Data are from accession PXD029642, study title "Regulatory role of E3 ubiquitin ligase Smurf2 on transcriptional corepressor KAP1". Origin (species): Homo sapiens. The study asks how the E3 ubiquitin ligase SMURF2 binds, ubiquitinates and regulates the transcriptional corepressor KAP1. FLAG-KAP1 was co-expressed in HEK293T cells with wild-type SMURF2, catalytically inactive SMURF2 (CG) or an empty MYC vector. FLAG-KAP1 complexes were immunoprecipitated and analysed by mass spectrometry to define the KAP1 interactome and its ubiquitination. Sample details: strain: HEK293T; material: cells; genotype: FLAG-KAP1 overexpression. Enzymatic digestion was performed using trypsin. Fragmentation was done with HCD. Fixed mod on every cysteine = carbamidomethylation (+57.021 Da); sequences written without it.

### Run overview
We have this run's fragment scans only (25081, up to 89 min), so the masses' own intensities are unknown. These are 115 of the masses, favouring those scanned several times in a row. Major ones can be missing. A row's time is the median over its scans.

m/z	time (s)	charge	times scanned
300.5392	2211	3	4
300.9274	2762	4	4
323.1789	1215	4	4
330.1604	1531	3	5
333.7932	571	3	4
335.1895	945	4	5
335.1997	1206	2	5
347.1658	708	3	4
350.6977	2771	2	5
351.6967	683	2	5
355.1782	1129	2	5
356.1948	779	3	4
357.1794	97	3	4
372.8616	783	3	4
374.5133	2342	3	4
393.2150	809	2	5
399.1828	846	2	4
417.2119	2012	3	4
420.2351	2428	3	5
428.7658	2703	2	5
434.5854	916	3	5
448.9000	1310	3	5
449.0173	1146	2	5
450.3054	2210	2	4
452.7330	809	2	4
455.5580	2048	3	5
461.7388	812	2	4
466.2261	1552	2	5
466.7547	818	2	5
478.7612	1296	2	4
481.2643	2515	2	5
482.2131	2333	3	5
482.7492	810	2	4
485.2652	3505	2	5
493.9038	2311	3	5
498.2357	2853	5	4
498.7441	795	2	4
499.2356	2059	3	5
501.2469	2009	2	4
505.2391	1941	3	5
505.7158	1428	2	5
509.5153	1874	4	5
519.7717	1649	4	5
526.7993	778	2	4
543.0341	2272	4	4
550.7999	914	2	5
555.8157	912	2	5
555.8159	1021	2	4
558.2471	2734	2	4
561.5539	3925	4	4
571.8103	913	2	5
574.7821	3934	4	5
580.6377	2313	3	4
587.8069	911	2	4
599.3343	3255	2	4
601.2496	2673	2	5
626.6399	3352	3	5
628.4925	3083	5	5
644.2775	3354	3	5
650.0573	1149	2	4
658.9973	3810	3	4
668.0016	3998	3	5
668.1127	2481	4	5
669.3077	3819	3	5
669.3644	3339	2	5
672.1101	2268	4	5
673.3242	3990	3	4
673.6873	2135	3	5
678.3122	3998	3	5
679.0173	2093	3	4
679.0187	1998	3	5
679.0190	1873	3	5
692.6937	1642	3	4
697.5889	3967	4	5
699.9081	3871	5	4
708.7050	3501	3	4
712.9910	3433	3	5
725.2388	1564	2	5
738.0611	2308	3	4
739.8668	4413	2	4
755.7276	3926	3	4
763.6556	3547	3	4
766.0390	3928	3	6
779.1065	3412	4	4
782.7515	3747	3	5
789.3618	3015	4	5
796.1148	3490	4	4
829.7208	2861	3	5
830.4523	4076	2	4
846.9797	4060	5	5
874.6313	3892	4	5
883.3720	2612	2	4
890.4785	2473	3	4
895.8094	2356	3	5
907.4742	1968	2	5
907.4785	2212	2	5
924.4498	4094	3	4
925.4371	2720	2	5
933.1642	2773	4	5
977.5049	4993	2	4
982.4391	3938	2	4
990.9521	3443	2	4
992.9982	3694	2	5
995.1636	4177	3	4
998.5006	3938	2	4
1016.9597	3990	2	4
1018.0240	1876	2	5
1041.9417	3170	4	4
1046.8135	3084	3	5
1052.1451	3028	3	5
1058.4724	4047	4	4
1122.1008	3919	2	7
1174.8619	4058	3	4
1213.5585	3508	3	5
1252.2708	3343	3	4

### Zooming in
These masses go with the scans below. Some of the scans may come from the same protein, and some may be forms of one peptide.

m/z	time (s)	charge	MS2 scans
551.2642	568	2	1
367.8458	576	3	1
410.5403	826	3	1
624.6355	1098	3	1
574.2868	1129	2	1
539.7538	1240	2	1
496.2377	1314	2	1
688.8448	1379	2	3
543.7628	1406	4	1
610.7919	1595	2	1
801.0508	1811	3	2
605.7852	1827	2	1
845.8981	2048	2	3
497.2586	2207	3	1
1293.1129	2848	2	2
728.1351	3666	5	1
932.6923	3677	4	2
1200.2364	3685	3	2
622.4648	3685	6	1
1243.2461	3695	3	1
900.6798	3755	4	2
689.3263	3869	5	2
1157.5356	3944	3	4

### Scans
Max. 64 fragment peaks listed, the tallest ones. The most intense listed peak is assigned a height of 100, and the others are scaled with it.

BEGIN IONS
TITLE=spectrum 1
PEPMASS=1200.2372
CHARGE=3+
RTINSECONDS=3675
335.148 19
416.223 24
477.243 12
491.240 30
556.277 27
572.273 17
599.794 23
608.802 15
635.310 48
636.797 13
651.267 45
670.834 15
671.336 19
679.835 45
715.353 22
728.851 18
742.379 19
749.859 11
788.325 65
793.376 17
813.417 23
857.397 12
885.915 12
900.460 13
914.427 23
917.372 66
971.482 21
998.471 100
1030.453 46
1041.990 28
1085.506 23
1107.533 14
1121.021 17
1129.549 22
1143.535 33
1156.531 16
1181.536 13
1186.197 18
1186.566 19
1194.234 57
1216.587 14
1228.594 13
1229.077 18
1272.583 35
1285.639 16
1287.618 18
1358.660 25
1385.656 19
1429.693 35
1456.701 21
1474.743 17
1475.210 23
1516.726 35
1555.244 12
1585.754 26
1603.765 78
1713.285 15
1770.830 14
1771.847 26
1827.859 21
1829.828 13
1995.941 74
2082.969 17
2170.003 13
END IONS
Peptide: RSTAPSAAASASASAAASSPAGGGAEALELLEHCGVCR, almost certain
From: Transcription intermediary factor 1-beta (TRIM28, Q13263)
Labelled peaks:
- y2, 335.148
- b4, 416.223
- b11-H2O++, 477.243
- y4, 491.240
- b13-H2O++, 556.277
- y9++, 572.273
- b14-H2O++, 599.794
- b14++, 608.802
- b15-H2O++, 635.310
- y10++, 636.797
- y5, 651.267
- b16-H2O++, 670.834
- b7, 671.336
- b16++, 679.835
- b17++, 715.353
- y12++, 728.851
- b8, 742.379
- b18-H2O++, 749.859
- y6, 788.325
- y13++, 793.376
- b9, 813.417
- y15++, 857.397
- y16++, 885.915
- b10, 900.460
- y17++, 914.427
- y7, 917.372
- b11, 971.482
- y19++, 998.471
- y8, 1030.453
- y20++, 1041.990
- y21++, 1085.506
- b27++, 1107.533
- y22++, 1121.021
- b13, 1129.549
- y9, 1143.535
- y23++, 1156.531
- precursor-H2O+++, 1194.234
- b14, 1216.587
- b29++, 1228.594
- y10, 1272.583
- b15, 1287.618
- b16, 1358.660
- y11, 1385.656
- b17, 1429.693
- y12, 1456.701
- b33++, 1474.743
- b18, 1516.726
- y13, 1585.754
- b19, 1603.765
- y37-NH3++, 1713.285
- y16, 1770.830
- b21, 1771.847
- y17, 1827.859
- y19, 1995.941
- y20, 2082.969
- y21, 2170.003

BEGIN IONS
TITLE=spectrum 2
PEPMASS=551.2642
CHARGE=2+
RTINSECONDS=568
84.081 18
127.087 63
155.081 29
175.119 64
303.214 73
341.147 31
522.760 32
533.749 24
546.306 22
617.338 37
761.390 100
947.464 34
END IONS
Peptide: GPGEGSAGGEKR, almost certain
From: Transcription intermediary factor 1-beta (TRIM28, Q13263)
Labelled peaks:
- imm. K-NH3, 84.081
- a2, 127.087
- b2, 155.081
- y1, 175.119
- y2, 303.214
- b4, 341.147
- y11++, 522.760
- y5, 546.306
- y6, 617.338
- y8, 761.390
- y10, 947.464

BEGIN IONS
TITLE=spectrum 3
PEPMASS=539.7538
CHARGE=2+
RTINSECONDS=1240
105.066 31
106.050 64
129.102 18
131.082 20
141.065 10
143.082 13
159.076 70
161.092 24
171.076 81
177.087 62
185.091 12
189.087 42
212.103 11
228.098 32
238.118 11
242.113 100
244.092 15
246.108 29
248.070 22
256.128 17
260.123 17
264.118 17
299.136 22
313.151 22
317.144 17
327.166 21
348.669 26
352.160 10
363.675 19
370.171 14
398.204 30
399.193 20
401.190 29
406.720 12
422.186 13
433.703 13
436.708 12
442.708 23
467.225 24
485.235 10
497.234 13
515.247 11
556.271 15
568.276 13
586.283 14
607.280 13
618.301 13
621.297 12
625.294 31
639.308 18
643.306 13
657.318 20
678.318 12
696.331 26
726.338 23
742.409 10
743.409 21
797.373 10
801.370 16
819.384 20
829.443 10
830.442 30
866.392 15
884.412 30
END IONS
Peptide: STAPSAAASASAS, almost certain
From: Transcription intermediary factor 1-beta (TRIM28, Q13263)
Labelled peaks:
- y1, 106.050
- internal AA, 143.082
- y2-H2O, 159.076
- a2, 161.092
- b2-H2O, 171.076
- y2, 177.087
- internal PS, 185.091
- b2, 189.087
- internal APS-H2O, 238.118
- b3-H2O, 242.113
- y3-H2O, 246.108
- internal APS, 256.128
- b3, 260.123
- y3, 264.118
- y4-H2O, 317.144
- internal APSA, 327.166
- internal PSAAA, 398.204
- y5, 422.186
- internal PSAAAS, 485.235
- b6-H2O, 497.234
- b6, 515.247
- b7-H2O, 568.276
- b7, 586.283
- b8-H2O, 639.308
- b8, 657.318
- b9-H2O, 726.338
- b10-H2O, 797.373
- y10-H2O, 801.370
- y10, 819.384
- b11-H2O, 884.412

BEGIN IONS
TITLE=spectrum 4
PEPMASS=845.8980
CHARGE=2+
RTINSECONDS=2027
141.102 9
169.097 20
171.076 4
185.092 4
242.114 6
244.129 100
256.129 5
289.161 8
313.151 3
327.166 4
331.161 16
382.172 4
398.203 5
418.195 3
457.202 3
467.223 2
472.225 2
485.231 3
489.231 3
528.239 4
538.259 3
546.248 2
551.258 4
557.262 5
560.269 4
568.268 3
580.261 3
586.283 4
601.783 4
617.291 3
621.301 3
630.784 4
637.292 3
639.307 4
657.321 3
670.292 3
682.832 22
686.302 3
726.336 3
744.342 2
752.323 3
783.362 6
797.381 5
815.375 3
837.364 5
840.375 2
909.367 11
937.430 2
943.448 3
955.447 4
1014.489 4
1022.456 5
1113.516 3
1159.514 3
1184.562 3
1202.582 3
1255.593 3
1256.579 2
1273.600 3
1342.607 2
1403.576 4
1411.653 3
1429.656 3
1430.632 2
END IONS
Peptide: STAPSAAASASASAAASSPAG, highly likely
From: Transcription intermediary factor 1-beta (TRIM28, Q13263)
Labelled peaks:
- internal AP-CO, 141.102
- internal AP, 169.097
- b2-H2O, 171.076
- internal PS, 185.092
- b3-H2O, 242.114
- y3, 244.129
- internal APS, 256.129
- y4-H2O, 313.151
- internal APSA, 327.166
- y4, 331.161
- internal PSAAA, 398.203
- y5, 418.195
- y6, 489.231
- y7, 560.269
- b7-H2O, 568.268
- b7, 586.283
- b8-H2O, 639.307
- b8, 657.321
- b9-H2O, 726.336
- b10-H2O, 797.381
- b12-H2O, 955.447
- b14-H2O, 1113.516
- b15-H2O, 1184.562
- b16-H2O, 1255.593
- b16, 1273.600
- b18-H2O, 1429.656

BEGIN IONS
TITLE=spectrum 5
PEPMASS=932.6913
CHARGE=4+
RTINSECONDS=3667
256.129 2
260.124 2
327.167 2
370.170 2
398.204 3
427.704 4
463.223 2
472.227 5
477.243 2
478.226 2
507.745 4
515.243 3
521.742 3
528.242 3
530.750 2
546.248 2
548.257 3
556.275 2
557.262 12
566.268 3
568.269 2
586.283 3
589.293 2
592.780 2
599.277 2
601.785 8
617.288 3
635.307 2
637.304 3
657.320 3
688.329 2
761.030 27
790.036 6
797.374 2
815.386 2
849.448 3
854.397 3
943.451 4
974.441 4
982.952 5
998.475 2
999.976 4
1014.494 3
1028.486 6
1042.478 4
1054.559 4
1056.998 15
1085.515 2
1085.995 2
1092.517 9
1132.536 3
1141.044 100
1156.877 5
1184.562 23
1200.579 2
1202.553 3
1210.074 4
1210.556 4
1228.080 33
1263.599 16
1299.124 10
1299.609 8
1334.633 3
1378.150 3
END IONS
Compared with scan 3, this peptide measures about 2649.24 Da heavier. The peaks in common include that scan's b3, b6, b7 and b8.
Peptide: STAPSAAASASASAAASSPAGGGAEALELLEHCGVCRER, highly likely
From: Transcription intermediary factor 1-beta (TRIM28, Q13263)
Labelled peaks:
- internal APS, 256.129
- b3, 260.124
- internal APSA, 327.167
- internal PSAAA, 398.204
- b6, 515.243
- b7-H2O, 568.269
- b7, 586.283
- b8, 657.320
- y21+++, 761.030
- y22+++, 790.036
- b10-H2O, 797.374
- b10, 815.386
- y17++, 999.976
- y18++, 1028.486
- b13-H2O, 1042.478
- y19++, 1056.998
- y20++, 1092.517
- y21-NH3++, 1132.536
- y21++, 1141.044
- y36+++, 1156.877
- y22++, 1184.562
- b15, 1202.553
- y23++, 1228.080
- y24++, 1263.599
- y25++, 1299.124
- y26++, 1334.633
- y27++, 1378.150

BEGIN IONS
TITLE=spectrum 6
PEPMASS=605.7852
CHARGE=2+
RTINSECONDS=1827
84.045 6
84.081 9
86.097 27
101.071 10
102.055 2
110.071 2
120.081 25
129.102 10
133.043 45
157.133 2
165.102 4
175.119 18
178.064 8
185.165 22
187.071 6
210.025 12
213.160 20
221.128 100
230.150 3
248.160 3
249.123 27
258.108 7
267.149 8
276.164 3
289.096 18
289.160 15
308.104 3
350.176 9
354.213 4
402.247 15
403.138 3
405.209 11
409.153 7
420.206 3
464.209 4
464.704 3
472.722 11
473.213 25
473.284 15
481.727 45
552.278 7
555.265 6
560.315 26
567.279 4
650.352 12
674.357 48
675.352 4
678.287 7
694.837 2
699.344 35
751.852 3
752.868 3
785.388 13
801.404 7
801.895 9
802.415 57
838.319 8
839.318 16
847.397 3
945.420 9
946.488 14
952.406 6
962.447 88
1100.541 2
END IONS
Peptide: TFCQNSALNR, almost certain
From: Zinc finger protein 12 (ZNF12, P17014)
Labelled peaks:
- imm. Q-NH3, 84.045
- imm. L/I, 86.097
- imm. Q, 101.071
- imm. F, 120.081
- imm. C(cam), 133.043
- y1, 175.119
- a2, 221.128
- b2, 249.123
- internal CQ, 289.096
- y2, 289.160
- internal FC, 308.104
- y3, 402.247
- internal CQN, 403.138
- b3, 409.153
- y8-H2O++, 472.722
- y8-NH3++, 473.213
- y4, 473.284
- y8++, 481.727
- y9++, 555.265
- y5, 560.315
- y6, 674.357
- y7-NH3, 785.388
- y7, 802.415
- y8-NH3, 945.420
- y8, 962.447

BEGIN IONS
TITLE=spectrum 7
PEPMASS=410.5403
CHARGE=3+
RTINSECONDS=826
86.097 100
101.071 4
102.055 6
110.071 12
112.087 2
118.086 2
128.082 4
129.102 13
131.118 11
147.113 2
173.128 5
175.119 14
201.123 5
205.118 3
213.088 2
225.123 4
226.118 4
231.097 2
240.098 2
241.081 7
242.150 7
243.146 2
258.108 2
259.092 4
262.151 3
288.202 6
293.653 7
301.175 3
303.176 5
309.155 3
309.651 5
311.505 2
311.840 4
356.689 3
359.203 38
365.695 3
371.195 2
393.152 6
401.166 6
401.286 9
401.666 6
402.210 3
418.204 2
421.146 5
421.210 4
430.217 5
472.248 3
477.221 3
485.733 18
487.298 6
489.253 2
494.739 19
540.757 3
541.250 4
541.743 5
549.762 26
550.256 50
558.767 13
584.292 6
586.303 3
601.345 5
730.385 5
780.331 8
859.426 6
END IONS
Peptide: IQEEENKPSR, almost certain
From: Zinc finger protein 12 (ZNF12, P17014)
Labelled peaks:
- imm. L/I, 86.097
- imm. Q, 101.071
- imm. E, 102.055
- imm. R-NH3, 112.087
- y1, 175.119
- b2-NH3, 225.123
- internal EE-CO, 231.097
- internal QE-H2O, 240.098
- internal EE-H2O, 241.081
- b2, 242.150
- internal NK, 243.146
- internal QE, 258.108
- internal EE, 259.092
- y2, 262.151
- y5++, 301.175
- y6-H2O++, 356.689
- y3, 359.203
- y6++, 365.695
- b3, 371.195
- y7-H2O++, 421.210
- y7++, 430.217
- y8-H2O++, 485.733
- y4, 487.298
- y8++, 494.739
- y9-H2O++, 549.762
- y9-NH3++, 550.256
- y9++, 558.767
- y5, 601.345
- y6, 730.385
- y7, 859.426

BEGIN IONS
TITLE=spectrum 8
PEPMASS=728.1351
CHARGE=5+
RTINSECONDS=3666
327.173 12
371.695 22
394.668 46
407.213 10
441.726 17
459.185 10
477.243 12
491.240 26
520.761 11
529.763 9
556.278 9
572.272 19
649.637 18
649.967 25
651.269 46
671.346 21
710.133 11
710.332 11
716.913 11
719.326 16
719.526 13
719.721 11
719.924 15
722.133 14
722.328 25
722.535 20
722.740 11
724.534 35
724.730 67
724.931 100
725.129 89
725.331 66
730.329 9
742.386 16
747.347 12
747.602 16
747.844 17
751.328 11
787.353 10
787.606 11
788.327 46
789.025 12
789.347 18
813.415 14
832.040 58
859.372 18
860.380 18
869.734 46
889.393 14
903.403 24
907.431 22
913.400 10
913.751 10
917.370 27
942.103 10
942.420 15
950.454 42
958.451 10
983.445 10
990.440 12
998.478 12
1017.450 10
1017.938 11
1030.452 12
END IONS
Peptide: RSTAPSAAASASASAAASSPAGGGAEALELLEHCGVCR, carrying a potassium ion in place of a proton (+37.956 Da) at an undetermined site, about even
From: Transcription intermediary factor 1-beta (TRIM28, Q13263), if the peptide is right
Labelled peaks:
- b3-H2O, 327.173
- b8++, 371.695
- y6++, 394.668
- b9++, 407.213
- b10-H2O++, 441.726
- y7++, 459.185
- b11-H2O++, 477.243
- y4, 491.240
- b12-H2O++, 520.761
- b12++, 529.763
- b13-H2O++, 556.278
- y9++, 572.272
- y5, 651.269
- b7, 671.346
- precursor-H2O^5, 724.534
- precursor-NH3^5, 724.730
- precursor-NH3^5 M+1, 724.931
- precursor-NH3^5 M+2, 725.129
- precursor-NH3^5 M+3, 725.331
- b8, 742.386
- y6, 788.327
- b9, 813.415
- y26+++, 860.380
- y27+++, 889.393
- y7, 917.370
- b25-H2O++, 998.478
- y19++, 1017.450
- y8, 1030.452

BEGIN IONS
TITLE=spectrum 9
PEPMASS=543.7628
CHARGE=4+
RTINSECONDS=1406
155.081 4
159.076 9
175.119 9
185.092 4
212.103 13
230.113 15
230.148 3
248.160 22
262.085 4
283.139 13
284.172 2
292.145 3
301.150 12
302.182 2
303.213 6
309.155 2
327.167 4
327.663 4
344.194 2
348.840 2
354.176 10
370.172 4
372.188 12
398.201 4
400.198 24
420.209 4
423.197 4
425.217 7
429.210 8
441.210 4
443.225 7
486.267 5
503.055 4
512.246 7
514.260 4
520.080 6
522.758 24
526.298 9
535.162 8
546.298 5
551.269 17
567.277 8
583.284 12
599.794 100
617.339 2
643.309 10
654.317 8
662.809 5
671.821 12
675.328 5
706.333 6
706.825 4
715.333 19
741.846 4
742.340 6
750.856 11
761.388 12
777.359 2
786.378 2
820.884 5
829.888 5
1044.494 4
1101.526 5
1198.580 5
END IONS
Against scan 2, this peptide measures about 1070.51 Da heavier. Shared peaks include scan 2's y1, y2, y5, y6, y8 and y11++.
Peptide: AASAAAASAASGSPGPGEGSAGGEKR, almost certain
From: Transcription intermediary factor 1-beta (TRIM28, Q13263)
Labelled peaks:
- internal PG, 155.081
- internal AS, 159.076
- y1, 175.119
- internal SP, 185.092
- b3-H2O, 212.103
- b3, 230.113
- b4-H2O, 283.139
- b4, 301.150
- y2, 303.213
- internal PGPG, 309.155
- a5, 344.194
- y11+++, 348.840
- b5-H2O, 354.176
- b5, 372.188
- y13+++, 400.198
- b6-H2O, 425.217
- y14+++, 429.210
- b6, 443.225
- a7, 486.267
- b7, 514.260
- y11++, 522.758
- y5, 546.298
- y12++, 551.269
- b8-H2O, 583.284
- y13++, 599.794
- y6, 617.339
- y14++, 643.309
- b9-H2O, 654.317
- y15-H2O++, 662.809
- y15++, 671.821
- y16-H2O++, 706.333
- y16-NH3++, 706.825
- y16++, 715.333
- y17-H2O++, 741.846
- y17-NH3++, 742.340
- y17++, 750.856
- y8, 761.388
- y18++, 786.378
- y19-H2O++, 820.884
- y19++, 829.888
- y12, 1101.526
- y13, 1198.580

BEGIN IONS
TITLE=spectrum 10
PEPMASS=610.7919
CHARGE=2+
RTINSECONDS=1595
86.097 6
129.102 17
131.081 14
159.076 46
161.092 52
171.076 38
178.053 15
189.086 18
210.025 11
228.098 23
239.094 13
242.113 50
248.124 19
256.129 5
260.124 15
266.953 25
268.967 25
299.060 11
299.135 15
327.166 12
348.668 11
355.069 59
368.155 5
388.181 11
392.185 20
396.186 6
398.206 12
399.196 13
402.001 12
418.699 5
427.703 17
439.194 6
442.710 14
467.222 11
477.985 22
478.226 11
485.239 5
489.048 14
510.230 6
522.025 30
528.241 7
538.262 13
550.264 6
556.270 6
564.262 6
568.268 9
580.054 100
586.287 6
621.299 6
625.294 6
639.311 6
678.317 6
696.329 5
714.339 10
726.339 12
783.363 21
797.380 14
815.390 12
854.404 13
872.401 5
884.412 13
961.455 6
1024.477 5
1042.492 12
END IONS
Compared with scan 3, the neutral mass is about 142.08 Da heavier. The peaks in common include that scan's b2, b3 and b7. Moved by the same mass: scan 3's y1 to 248.124 (y3 here), y5 to 564.262 (y7 here), y10 to 961.455 (y12 here).
Peptide: STAPSAAASASASAA, almost certain
From: Transcription intermediary factor 1-beta (TRIM28, Q13263)
Labelled peaks:
- y2, 161.092
- b2-H2O, 171.076
- b2, 189.086
- b3-H2O, 242.113
- y3, 248.124
- internal APS, 256.129
- b3, 260.124
- internal APSA, 327.166
- y5-H2O, 388.181
- internal PSAAA, 398.206
- internal PSAAAS, 485.239
- y7, 564.262
- b7-H2O, 568.268
- b7, 586.287
- b8-H2O, 639.311
- b9-H2O, 726.339
- b10-H2O, 797.380
- b10, 815.390
- b11-H2O, 884.412
- y12, 961.455

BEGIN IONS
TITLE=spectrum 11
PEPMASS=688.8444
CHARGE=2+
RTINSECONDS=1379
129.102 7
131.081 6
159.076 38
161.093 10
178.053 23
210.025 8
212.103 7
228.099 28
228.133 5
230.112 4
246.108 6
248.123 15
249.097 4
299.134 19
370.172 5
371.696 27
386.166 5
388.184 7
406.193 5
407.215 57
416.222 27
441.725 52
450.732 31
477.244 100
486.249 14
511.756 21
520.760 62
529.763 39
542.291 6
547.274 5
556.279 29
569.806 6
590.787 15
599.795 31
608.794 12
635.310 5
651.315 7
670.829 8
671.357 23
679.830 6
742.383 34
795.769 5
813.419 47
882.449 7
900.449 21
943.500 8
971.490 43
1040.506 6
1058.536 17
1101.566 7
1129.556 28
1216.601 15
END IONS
Relative to scan 10, this peptide measures about 156.10 Da heavier. Shared peaks include scan 10's y2 and y3. Moved by the same mass: that scan's b3 to 416.222 (b4 here), b7 to 742.383 (b8 here), b10 to 971.490 (b11 here).
Peptide: RSTAPSAAASASASAA, almost certain
From: Transcription intermediary factor 1-beta (TRIM28, Q13263)
Labelled peaks:
- internal SA-CO, 131.081
- internal SA, 159.076
- y2, 161.093
- internal SAS-H2O, 228.099
- y3-H2O, 230.112
- internal SAS, 246.108
- y3, 248.123
- b8++, 371.696
- y5-H2O, 388.184
- y5, 406.193
- b9++, 407.215
- b4, 416.222
- b10-H2O++, 441.725
- b10++, 450.732
- b11-H2O++, 477.244
- b11++, 486.249
- b12-H2O++, 520.760
- b12++, 529.763
- b13-H2O++, 556.279
- b14-H2O++, 599.795
- b14++, 608.794
- y8, 635.310
- b7, 671.357
- precursor-H2O++, 679.830
- b8, 742.383
- b9, 813.419
- b10-H2O, 882.449
- b10, 900.449
- a11, 943.500
- b11, 971.490
- b12-H2O, 1040.506
- b12, 1058.536
- a13, 1101.566
- b13, 1129.556
- b14, 1216.601

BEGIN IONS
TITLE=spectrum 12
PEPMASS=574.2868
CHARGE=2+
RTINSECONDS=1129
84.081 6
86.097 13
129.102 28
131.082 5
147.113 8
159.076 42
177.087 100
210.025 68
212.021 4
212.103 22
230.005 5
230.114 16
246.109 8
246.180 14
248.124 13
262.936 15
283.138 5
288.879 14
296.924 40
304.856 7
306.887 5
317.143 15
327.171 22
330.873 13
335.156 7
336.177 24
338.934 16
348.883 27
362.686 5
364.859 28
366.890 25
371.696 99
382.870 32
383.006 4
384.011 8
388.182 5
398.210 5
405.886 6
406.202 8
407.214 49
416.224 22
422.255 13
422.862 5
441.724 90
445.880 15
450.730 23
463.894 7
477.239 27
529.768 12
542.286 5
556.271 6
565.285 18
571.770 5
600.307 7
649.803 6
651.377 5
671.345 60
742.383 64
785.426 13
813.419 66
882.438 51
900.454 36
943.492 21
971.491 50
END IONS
Against scan 11, the neutral mass is about 229.12 Da lighter. Recurring here: that scan's b8, b8++, b9, b9++, b10, b10++, b11 and b12++.
Peptide: RSTAPSAAASASA, almost certain
From: Transcription intermediary factor 1-beta (TRIM28, Q13263)
Labelled peaks:
- y2-H2O, 159.076
- y2, 177.087
- y3-H2O, 230.114
- internal SAS, 246.109
- y3, 248.124
- y4-H2O, 317.143
- y4, 335.156
- b7++, 336.177
- b8++, 371.696
- y5-H2O, 388.182
- b4-H2O, 398.210
- b9++, 407.214
- b4, 416.224
- b10-H2O++, 441.724
- b10++, 450.730
- b12++, 529.768
- precursor-H2O++, 565.285
- b6, 600.307
- b7, 671.345
- b8, 742.383
- a9, 785.426
- b9, 813.419
- b10-H2O, 882.438
- b10, 900.454
- a11, 943.492
- b11, 971.491

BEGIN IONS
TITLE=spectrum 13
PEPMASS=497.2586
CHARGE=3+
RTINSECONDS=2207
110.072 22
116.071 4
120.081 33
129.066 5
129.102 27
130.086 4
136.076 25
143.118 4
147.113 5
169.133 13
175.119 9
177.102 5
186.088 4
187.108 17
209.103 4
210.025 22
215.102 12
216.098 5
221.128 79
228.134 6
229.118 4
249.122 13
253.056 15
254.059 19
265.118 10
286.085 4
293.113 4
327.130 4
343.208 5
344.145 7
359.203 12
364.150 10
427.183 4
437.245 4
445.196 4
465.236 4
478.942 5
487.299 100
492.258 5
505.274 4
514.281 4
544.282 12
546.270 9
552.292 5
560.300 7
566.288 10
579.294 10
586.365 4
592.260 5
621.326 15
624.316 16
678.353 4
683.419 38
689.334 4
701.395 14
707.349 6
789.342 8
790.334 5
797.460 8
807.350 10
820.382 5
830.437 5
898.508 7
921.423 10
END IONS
Peptide: TFDVETNPVPSRK, almost certain
From: Zinc finger protein 12 (ZNF12, P17014)
Labelled peaks:
- imm. F, 120.081
- y1-H2O, 129.102
- y1-NH3, 130.086
- y1, 147.113
- internal DV-CO, 187.108
- internal DV, 215.102
- internal TN, 216.098
- a2, 221.128
- internal VE, 229.118
- b2, 249.122
- internal DVE, 344.145
- b3, 364.150
- y4, 487.299
- y9-H2O++, 505.274
- y9++, 514.281
- y5, 586.365
- b5, 592.260
- y11++, 621.326
- y6, 683.419
- b7-H2O, 789.342
- y7, 797.460
- b7, 807.350
- y8, 898.508

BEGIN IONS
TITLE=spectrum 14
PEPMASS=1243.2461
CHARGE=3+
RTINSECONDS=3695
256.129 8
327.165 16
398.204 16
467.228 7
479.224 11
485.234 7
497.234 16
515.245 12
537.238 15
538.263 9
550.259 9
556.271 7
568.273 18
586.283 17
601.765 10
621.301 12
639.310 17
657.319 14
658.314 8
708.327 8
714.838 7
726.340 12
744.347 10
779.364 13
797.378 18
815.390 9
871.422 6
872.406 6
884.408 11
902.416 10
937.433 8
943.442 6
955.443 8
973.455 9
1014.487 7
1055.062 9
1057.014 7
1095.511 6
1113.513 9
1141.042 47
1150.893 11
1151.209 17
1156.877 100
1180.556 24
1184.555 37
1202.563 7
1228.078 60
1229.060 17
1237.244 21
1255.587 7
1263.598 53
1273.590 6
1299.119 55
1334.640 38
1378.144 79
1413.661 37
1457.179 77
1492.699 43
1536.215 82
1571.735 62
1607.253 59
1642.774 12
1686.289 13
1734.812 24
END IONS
The same neutral mass as scan 5, at another charge and at about the same time. Recurring here: that scan's y21++, y22++, y23++, y24++, y25++, y26++, y27++ and y36+++.
Peptide: STAPSAAASASASAAASSPAGGGAEALELLEHCGVCRER, almost certain
From: Transcription intermediary factor 1-beta (TRIM28, Q13263)
Labelled peaks:
- internal APS, 256.129
- internal APSA, 327.165
- internal PSAAA, 398.204
- internal PSAAAS, 485.234
- b6-H2O, 497.234
- b6, 515.245
- y8++, 537.238
- b7-H2O, 568.273
- b7, 586.283
- y9++, 601.765
- b8-H2O, 639.310
- b8, 657.319
- y11++, 714.838
- b9-H2O, 726.340
- b9, 744.347
- y12++, 779.364
- b10-H2O, 797.378
- b10, 815.390
- y14++, 871.422
- b11-H2O, 884.408
- b11, 902.416
- b12-H2O, 955.443
- b12, 973.455
- b14-H2O, 1113.513
- y21++, 1141.042
- y36+++, 1156.877
- y37+++, 1180.556
- y22++, 1184.555
- b15, 1202.563
- y23++, 1228.078
- precursor-H2O+++, 1237.244
- b16-H2O, 1255.587
- y24++, 1263.598
- b16, 1273.590
- y25++, 1299.119
- y26++, 1334.640
- y27++, 1378.144
- y28++, 1413.661
- y29++, 1457.179
- y30++, 1492.699
- y31++, 1536.215
- y32++, 1571.735
- y33++, 1607.253
- y34++, 1642.774
- y35++, 1686.289
- y36++, 1734.812

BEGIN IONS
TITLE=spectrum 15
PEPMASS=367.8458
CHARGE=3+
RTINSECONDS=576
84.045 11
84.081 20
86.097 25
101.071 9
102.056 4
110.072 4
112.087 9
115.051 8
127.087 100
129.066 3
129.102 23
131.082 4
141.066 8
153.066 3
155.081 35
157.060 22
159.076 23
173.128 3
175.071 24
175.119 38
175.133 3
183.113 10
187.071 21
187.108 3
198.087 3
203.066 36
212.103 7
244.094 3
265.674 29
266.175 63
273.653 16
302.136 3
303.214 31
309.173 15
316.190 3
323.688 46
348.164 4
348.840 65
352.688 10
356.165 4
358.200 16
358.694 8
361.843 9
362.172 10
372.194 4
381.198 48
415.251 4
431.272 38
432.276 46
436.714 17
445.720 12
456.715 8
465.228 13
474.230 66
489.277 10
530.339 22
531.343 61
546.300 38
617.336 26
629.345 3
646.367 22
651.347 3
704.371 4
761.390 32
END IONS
The same neutral mass as scan 2, in a different charge state and at about the same time. Recurring here: scan 2's b2, y1, y2, y5, y6 and y8.
Peptide: GPGEGSAGGEKR, almost certain
From: Transcription intermediary factor 1-beta (TRIM28, Q13263)
Labelled peaks:
- imm. E-H2O, 84.045
- imm. K-NH3, 84.081
- internal AG-CO, 101.071
- imm. E, 102.056
- imm. R-NH3, 112.087
- internal GG, 115.051
- a2, 127.087
- internal AG, 129.066
- internal SA-CO, 131.082
- internal SA-H2O, 141.066
- b2, 155.081
- internal SA, 159.076
- y1, 175.119
- internal GE, 187.071
- b3, 212.103
- internal GEG, 244.094
- y5++, 273.653
- y2, 303.214
- y6++, 309.173
- y11+++, 348.840
- y7++, 352.688
- precursor-H2O+++, 361.843
- precursor-NH3+++, 362.172
- y8-H2O++, 372.194
- y8++, 381.198
- y9-H2O++, 436.714
- y9++, 445.720
- y10-H2O++, 465.228
- y10++, 474.230
- y4, 489.277
- y5, 546.300
- y6, 617.336
- y7, 704.371
- y8, 761.390

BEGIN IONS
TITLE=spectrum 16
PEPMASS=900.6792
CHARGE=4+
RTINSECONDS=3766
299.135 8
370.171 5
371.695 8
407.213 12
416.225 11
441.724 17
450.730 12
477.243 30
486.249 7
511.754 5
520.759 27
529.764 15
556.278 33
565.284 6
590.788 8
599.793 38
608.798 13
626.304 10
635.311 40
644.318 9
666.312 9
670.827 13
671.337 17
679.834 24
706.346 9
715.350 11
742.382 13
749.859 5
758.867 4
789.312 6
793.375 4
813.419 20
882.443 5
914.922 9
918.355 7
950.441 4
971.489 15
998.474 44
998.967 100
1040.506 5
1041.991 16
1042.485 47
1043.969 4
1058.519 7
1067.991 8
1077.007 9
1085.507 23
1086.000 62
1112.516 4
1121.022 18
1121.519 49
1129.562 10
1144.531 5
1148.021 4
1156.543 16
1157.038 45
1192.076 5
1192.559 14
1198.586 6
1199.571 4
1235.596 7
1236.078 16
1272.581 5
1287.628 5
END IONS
Peptide: RSTAPSAAASASASAAASSPAGGGAEALELLEHCGVCR as its M+1 isotope, about even
From: Transcription intermediary factor 1-beta (TRIM28, Q13263), if the peptide is right
Labelled peaks:
- b8++, 371.695
- b9++, 407.213
- b4, 416.225
- b10-H2O++, 441.724
- b10++, 450.730
- b11-H2O++, 477.243
- b11++, 486.249
- b12-H2O++, 520.759
- b12++, 529.764
- b13-H2O++, 556.278
- b13++, 565.284
- b14-H2O++, 599.793
- b14++, 608.798
- b15-H2O++, 635.311
- b15++, 644.318
- b16-H2O++, 670.827
- b16++, 679.834
- b17-H2O++, 706.346
- b17++, 715.350
- b8, 742.382
- b18-H2O++, 749.859
- b18++, 758.867
- y13++, 793.375
- b9, 813.419
- b10-H2O, 882.443
- b11, 971.489
- y19++, 998.474
- b25-NH3++, 998.967
- b12-H2O, 1040.506
- y20++, 1041.991
- y20++ M+1, 1042.485
- b12, 1058.519
- y21++, 1085.507
- y21++ M+1, 1086.000
- y22++, 1121.022
- y22++ M+1, 1121.519
- b13, 1129.562
- y23-NH3++, 1148.021
- y23++, 1156.543
- y23++ M+1, 1157.038
- b14-H2O, 1198.586
- b14-NH3, 1199.571
- y10, 1272.581
- b15, 1287.628

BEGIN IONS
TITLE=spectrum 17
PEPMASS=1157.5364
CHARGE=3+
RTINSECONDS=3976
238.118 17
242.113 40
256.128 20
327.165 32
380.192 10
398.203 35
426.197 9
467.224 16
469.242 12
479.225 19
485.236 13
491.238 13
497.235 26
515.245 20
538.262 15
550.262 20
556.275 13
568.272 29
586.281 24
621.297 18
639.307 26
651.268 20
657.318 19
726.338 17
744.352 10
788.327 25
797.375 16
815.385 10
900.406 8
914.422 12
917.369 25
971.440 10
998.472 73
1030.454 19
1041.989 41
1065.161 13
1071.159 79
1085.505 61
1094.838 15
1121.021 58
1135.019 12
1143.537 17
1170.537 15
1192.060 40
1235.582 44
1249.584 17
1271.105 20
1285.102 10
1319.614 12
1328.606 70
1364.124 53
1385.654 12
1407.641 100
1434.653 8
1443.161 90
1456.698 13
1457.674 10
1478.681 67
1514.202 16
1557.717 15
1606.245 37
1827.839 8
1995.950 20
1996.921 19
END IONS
Against scan 1, the neutral mass is about 128.10 Da lighter. The peaks in common include that scan's y12, y17, y17++, y19, y19++, y20++, y21++ and y22++.
Peptide: STAPSAAASAS(+27.99)ASAAASSPAGGGAEALELLEHCGVCR, more likely than not; STAPSAAASASAS(+27.99)AAASSPAGGGAEALELLEHCGVCR, less likely
Positional isomers that this scan does not fully resolve.
From: Transcription intermediary factor 1-beta (TRIM28, Q13263)
Labelled peaks (best match):
- internal APS-H2O, 238.118
- b3-H2O, 242.113
- internal APS, 256.128
- internal APSA, 327.165
- internal LEH, 380.192
- internal PSAAA, 398.203
- b5-H2O, 426.197
- internal PSAAAS, 485.236
- y4, 491.238
- b6-H2O, 497.235
- b6, 515.245
- b7-H2O, 568.272
- b7, 586.281
- b8-H2O, 639.307
- y5, 651.268
- b8, 657.318
- b9-H2O, 726.338
- b9, 744.352
- y6, 788.327
- b10-H2O, 797.375
- b10, 815.385
- y17++, 914.422
- y7, 917.369
- y19++, 998.472
- y8, 1030.454
- y20++, 1041.989
- y34+++, 1071.159
- y21++, 1085.505
- y35+++, 1094.838
- y22++, 1121.021
- y9, 1143.537
- y24++, 1192.060
- y25++, 1235.582
- y26++, 1271.105
- y27-H2O++, 1319.614
- y27++, 1328.606
- y28++, 1364.124
- y11, 1385.654
- y29++, 1407.641
- y30-NH3++, 1434.653
- y30++, 1443.161
- y12, 1456.698
- y31++, 1478.681
- y32++, 1514.202
- y33++, 1557.717
- y34++, 1606.245
- y17, 1827.839
- y19, 1995.950

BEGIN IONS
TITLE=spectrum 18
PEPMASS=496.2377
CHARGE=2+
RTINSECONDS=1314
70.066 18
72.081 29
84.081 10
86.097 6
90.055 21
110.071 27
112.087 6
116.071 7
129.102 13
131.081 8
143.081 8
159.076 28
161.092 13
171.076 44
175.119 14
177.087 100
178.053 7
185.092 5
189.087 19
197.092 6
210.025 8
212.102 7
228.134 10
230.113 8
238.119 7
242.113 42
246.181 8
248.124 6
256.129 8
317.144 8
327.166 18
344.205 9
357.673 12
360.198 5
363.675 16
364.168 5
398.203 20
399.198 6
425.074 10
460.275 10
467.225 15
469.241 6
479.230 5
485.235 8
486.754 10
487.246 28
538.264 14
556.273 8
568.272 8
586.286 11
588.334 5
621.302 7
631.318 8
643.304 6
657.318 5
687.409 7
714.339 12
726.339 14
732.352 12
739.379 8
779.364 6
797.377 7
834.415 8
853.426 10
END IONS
Compared with scan 3, this peptide measures about 87.03 Da lighter. The peaks in common include scan 3's b2, b7 and b8. Moved by the same mass: scan 3's y2 to 90.055 (y1 here), y3 to 177.087 (y2 here), y10 to 732.352 (y9 here).
Peptide: STAPSAAASASA, almost certain
From: Transcription intermediary factor 1-beta (TRIM28, Q13263)
Labelled peaks:
- imm. P, 70.066
- y1, 90.055
- internal AA, 143.081
- y2-H2O, 159.076
- a2, 161.092
- b2-H2O, 171.076
- y2, 177.087
- internal PS, 185.092
- b2, 189.087
- y3-H2O, 230.113
- internal APS-H2O, 238.119
- b3-H2O, 242.113
- y3, 248.124
- internal APS, 256.129
- y4-H2O, 317.144
- internal APSA, 327.166
- internal PSAAA, 398.203
- internal PSAAAS, 485.235
- b7-H2O, 568.272
- b7, 586.286
- b8, 657.318
- y9-H2O, 714.339
- b9-H2O, 726.339
- y9, 732.352
- b10-H2O, 797.377

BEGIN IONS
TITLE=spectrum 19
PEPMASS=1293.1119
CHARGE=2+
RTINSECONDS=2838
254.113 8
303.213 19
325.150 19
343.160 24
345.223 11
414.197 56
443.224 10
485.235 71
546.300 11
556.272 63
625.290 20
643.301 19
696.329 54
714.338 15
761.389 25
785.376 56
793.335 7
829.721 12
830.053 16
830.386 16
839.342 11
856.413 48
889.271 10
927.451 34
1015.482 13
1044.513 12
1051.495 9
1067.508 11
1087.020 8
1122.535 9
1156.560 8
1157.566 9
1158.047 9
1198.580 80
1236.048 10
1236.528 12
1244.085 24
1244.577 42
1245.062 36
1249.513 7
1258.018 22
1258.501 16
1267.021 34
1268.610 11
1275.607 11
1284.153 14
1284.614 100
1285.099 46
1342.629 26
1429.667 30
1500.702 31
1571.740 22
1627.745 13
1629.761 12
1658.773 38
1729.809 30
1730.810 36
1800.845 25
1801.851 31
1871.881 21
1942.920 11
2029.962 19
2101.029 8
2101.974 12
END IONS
Relative to scan 9, the neutral mass is about 413.19 Da heavier. The peaks in common include that scan's y2, y5, y8 and y13. Moved by the same mass: that scan's b3 to 643.301 (b8 here), b4 to 714.338 (b9 here), b5 to 785.376 (b10 here), b6 to 856.413 (b11 here), b7 to 927.451 (b12 here).
Peptide: (+42.01)-AASAAAASAAAASAASGSPGPGEGSAGGEKR, almost certain
From: Transcription intermediary factor 1-beta (TRIM28, Q13263)
Labelled peaks:
- b3-H2O, 254.113
- y2, 303.213
- b4-H2O, 325.150
- b4, 343.160
- b5, 414.197
- b6, 485.235
- y5, 546.300
- b7, 556.272
- b8-H2O, 625.290
- b8, 643.301
- b9-H2O, 696.329
- b9, 714.338
- y8, 761.389
- b10, 785.376
- b11, 856.413
- b12, 927.451
- y24++, 1015.482
- y11, 1044.513
- b14-H2O, 1067.508
- b15, 1156.560
- b15 M+1, 1157.566
- y13, 1198.580
- y15, 1342.629
- y16, 1429.667
- y17, 1500.702
- y18, 1571.740
- y19, 1658.773
- y20, 1729.809
- y20 M+1, 1730.810
- y21, 1800.845
- y21 M+1, 1801.851
- y22, 1871.881
- y23, 1942.920
- y24, 2029.962

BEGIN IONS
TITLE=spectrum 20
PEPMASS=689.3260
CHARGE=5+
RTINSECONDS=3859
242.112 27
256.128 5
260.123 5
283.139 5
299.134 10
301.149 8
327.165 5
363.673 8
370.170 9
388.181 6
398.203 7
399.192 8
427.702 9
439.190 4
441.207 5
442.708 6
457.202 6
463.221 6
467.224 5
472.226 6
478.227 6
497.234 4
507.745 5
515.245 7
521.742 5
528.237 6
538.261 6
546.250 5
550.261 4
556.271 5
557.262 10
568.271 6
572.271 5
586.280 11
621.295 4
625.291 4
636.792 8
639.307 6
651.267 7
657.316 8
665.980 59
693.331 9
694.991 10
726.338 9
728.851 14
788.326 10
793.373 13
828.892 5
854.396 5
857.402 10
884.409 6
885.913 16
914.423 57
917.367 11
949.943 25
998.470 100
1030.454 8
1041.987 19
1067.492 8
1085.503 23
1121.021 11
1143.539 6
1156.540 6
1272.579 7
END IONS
Compared with scan 1, the neutral mass is about 156.10 Da lighter. The peaks in common include scan 1's y15++, y16++, y17++, y19++, y20++, y21++, y22++ and y23++. Moved by the same mass: that scan's b4 to 260.123 (b3 here), b7 to 515.245 (b6 here), b8 to 586.280 (b7 here), b9 to 657.316 (b8 here).
Peptide: STAPSAAASASASAAASSPAGGGAEALELLEHCGVCR, almost certain
From: Transcription intermediary factor 1-beta (TRIM28, Q13263)
Labelled peaks:
- b3-H2O, 242.112
- internal APS, 256.128
- b3, 260.123
- internal PAGG, 283.139
- internal SAAA, 301.149
- internal APSA, 327.165
- internal PSAAA, 398.203
- b6-H2O, 497.234
- b6, 515.245
- b7-H2O, 568.271
- y9++, 572.271
- b7, 586.280
- y10++, 636.792
- b8-H2O, 639.307
- y5, 651.267
- b8, 657.316
- y19+++, 665.980
- y11++, 693.331
- y20+++, 694.991
- b9-H2O, 726.338
- y12++, 728.851
- y6, 788.326
- y13++, 793.373
- y14++, 828.892
- y15++, 857.402
- b11-H2O, 884.409
- y16++, 885.913
- y17++, 914.423
- y7, 917.367
- y18++, 949.943
- y19++, 998.470
- y8, 1030.454
- y20++, 1041.987
- y21++, 1085.503
- y22++, 1121.021
- y9, 1143.539
- y23++, 1156.540
- y10, 1272.579

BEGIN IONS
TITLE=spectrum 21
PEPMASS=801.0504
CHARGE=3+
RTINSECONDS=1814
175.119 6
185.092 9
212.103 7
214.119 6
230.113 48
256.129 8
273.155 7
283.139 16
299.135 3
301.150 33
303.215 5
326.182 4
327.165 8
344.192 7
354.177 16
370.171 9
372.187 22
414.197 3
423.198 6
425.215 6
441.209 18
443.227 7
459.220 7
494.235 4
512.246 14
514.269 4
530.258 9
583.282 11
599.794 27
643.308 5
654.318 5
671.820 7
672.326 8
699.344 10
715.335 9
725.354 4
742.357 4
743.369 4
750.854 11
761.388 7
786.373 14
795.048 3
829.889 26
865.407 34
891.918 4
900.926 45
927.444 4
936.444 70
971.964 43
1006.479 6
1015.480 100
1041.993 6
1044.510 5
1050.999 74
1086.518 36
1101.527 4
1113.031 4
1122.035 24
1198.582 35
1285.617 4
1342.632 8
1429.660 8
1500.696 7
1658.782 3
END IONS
Compared with scan 9, this peptide measures about 229.11 Da heavier. Shared peaks include that scan's y13, y13++, y14++, y15++, y16++, y17++, y18++ and y19++. Shifted by that mass: that scan's b3 to 459.220 (b6 here), b4 to 530.258 (b7 here), b6 to 672.326 (b9 here), b7 to 743.369 (b10 here).
Peptide: SAAAASAAAASAASGSPGPGEGSAGGEKR, almost certain
From: Transcription intermediary factor 1-beta (TRIM28, Q13263)
Labelled peaks:
- y1, 175.119
- internal SP, 185.092
- b3-H2O, 212.103
- internal AAA, 214.119
- b3, 230.113
- a4, 273.155
- b4-H2O, 283.139
- internal GSPG, 299.135
- b4, 301.150
- y2, 303.215
- a5, 344.192
- b5-H2O, 354.177
- b5, 372.187
- b6-H2O, 441.209
- b6, 459.220
- b7-H2O, 512.246
- b7, 530.258
- b8-H2O, 583.282
- y13++, 599.794
- y14++, 643.308
- b9-H2O, 654.318
- y15++, 671.820
- b9, 672.326
- y16++, 715.335
- b10-H2O, 725.354
- b10, 743.369
- y17++, 750.854
- y8, 761.388
- y18++, 786.373
- precursor-H2O+++, 795.048
- y19++, 829.889
- y20++, 865.407
- y21-H2O++, 891.918
- y21++, 900.926
- y22-H2O++, 927.444
- y22++, 936.444
- y23++, 971.964
- y24-H2O++, 1006.479
- y24++, 1015.480
- y25-H2O++, 1041.993
- y11, 1044.510
- y25++, 1050.999
- y26++, 1086.518
- y12, 1101.527
- y27-H2O++, 1113.031
- y27++, 1122.035
- y13, 1198.582
- y14, 1285.617
- y15, 1342.632
- y16, 1429.660
- y17, 1500.696
- y19, 1658.782

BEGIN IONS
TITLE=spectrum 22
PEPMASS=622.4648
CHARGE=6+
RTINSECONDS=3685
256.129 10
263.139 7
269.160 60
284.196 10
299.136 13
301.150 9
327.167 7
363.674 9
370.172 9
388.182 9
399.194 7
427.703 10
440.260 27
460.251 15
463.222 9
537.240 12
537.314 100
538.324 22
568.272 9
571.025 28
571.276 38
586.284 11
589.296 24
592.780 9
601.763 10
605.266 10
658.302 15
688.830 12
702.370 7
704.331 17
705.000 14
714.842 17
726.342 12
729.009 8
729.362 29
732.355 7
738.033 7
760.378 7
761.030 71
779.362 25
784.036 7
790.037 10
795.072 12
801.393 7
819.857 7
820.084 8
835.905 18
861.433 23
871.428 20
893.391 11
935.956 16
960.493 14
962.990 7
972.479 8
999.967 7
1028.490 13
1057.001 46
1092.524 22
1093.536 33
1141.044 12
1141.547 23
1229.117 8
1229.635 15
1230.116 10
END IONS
Peptide: STAPSAAASASASAAASSPAGGGAEALELLEHCGVCRER as its M+2 isotope, highly likely
From: Transcription intermediary factor 1-beta (TRIM28, Q13263)
Labelled peaks:
- internal APS, 256.129
- internal SAAA, 301.150
- internal APSA, 327.167
- y8++, 537.240
- b7-H2O, 568.272
- b7, 586.284
- y9++, 601.763
- y10++, 658.302
- y19+++, 705.000
- y11++, 714.842
- b9-H2O, 726.342
- y21+++, 761.030
- y12++, 779.362
- y22+++, 790.037
- y13++, 835.905
- y14++, 871.428
- y15++, 935.956
- y17++, 999.967
- y18++, 1028.490
- y19++, 1057.001
- y20++, 1092.524
- y21++, 1141.044
- y21++ M+1, 1141.547

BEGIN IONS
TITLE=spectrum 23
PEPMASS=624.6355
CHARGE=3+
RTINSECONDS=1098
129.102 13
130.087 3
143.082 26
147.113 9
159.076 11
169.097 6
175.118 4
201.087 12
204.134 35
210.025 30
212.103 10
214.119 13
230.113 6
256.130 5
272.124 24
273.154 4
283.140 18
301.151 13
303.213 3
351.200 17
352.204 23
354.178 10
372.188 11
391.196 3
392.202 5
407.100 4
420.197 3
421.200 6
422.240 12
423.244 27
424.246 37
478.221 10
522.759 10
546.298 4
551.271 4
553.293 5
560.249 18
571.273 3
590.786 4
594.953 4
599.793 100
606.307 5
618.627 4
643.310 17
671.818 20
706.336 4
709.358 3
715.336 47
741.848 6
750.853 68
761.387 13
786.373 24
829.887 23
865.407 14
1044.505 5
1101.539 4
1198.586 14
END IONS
Relative to scan 9, this peptide measures about 300.14 Da lighter. Recurring here: scan 9's y13, y13++, y14++, y15++, y16++, y17++, y18++ and y19++. Moved by the same mass: that scan's b7 to 214.119 (b3 here).
Peptide: AAASAASGSPGPGEGSAGGEKR, almost certain
From: Transcription intermediary factor 1-beta (TRIM28, Q13263)
Labelled peaks:
- b2, 143.082
- internal AS, 159.076
- y1, 175.118
- internal GPG, 212.103
- b3, 214.119
- internal AAS, 230.113
- a4, 273.154
- b4-H2O, 283.140
- b4, 301.151
- y2, 303.213
- b5-H2O, 354.178
- b5, 372.188
- y11++, 522.759
- y5, 546.298
- y12++, 551.271
- y13-H2O++, 590.786
- y13++, 599.793
- precursor-H2O+++, 618.627
- y14++, 643.310
- y15++, 671.818
- y16-H2O++, 706.336
- y16++, 715.336
- y17-H2O++, 741.848
- y17++, 750.853
- y8, 761.387
- y18++, 786.373
- y19++, 829.887
- y20++, 865.407
- y11, 1044.505
- y12, 1101.539
- y13, 1198.586

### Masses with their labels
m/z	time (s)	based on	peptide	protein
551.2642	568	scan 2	GPGEGSAGGEKR	TRIM28
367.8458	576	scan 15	GPGEGSAGGEKR	TRIM28
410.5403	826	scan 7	IQEEENKPSR	ZNF12
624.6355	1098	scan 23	AAASAASGSPGPGEGSAGGEKR	TRIM28
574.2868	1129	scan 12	RSTAPSAAASASA	TRIM28
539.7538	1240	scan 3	STAPSAAASASAS	TRIM28
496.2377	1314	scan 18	STAPSAAASASA	TRIM28
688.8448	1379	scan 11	RSTAPSAAASASASAA	TRIM28
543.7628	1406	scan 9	AASAAAASAASGSPGPGEGSAGGEKR	TRIM28
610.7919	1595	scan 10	STAPSAAASASASAA	TRIM28
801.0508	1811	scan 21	SAAAASAAAASAASGSPGPGEGSAGGEKR	TRIM28
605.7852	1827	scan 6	TFCQNSALNR	ZNF12
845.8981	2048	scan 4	STAPSAAASASASAAASSPAG	TRIM28
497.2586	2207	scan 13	TFDVETNPVPSRK	ZNF12
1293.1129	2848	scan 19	(+42.01)-AASAAAASAAAASAASGSPGPGEGSAGGEKR	TRIM28
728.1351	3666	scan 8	RSTAPSAAASASASAAASSPAGGGAEALELLEHCGVCR with a potassium ion in place of a proton (+37.956 Da) (unlocalised) (only a guess)	TRIM28, if the peptide is right
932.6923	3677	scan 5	STAPSAAASASASAAASSPAGGGAEALELLEHCGVCRER	TRIM28
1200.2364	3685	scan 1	RSTAPSAAASASASAAASSPAGGGAEALELLEHCGVCR	TRIM28
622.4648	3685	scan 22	STAPSAAASASASAAASSPAGGGAEALELLEHCGVCRER as its M+2 isotope	TRIM28
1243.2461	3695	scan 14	STAPSAAASASASAAASSPAGGGAEALELLEHCGVCRER	TRIM28
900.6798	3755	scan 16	RSTAPSAAASASASAAASSPAGGGAEALELLEHCGVCR as its M+1 isotope (uncertain)	TRIM28, if the peptide is right
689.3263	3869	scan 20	STAPSAAASASASAAASSPAGGGAEALELLEHCGVCR	TRIM28
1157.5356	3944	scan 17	STAPSAAASAS(+27.99)ASAAASSPAGGGAEALELLEHCGVCR (site uncertain)	TRIM28

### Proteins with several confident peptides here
- Scans 1, 2, 3, 4, 5, 9, 10, 11, 12, 14, 15, 17, 18, 19, 20, 21, 22 and 23: 14 peptides of Transcription intermediary factor 1-beta (TRIM28, Q13263). These scans cover residues 2-71 of its 835 residues. Scans 8 and 16 may belong here too.
- Scans 6, 7 and 13: 3 peptides of Zinc finger protein 12 (ZNF12, P17014). These scans cover residues 92-101, 120-132 and 585-594 of its 697 residues.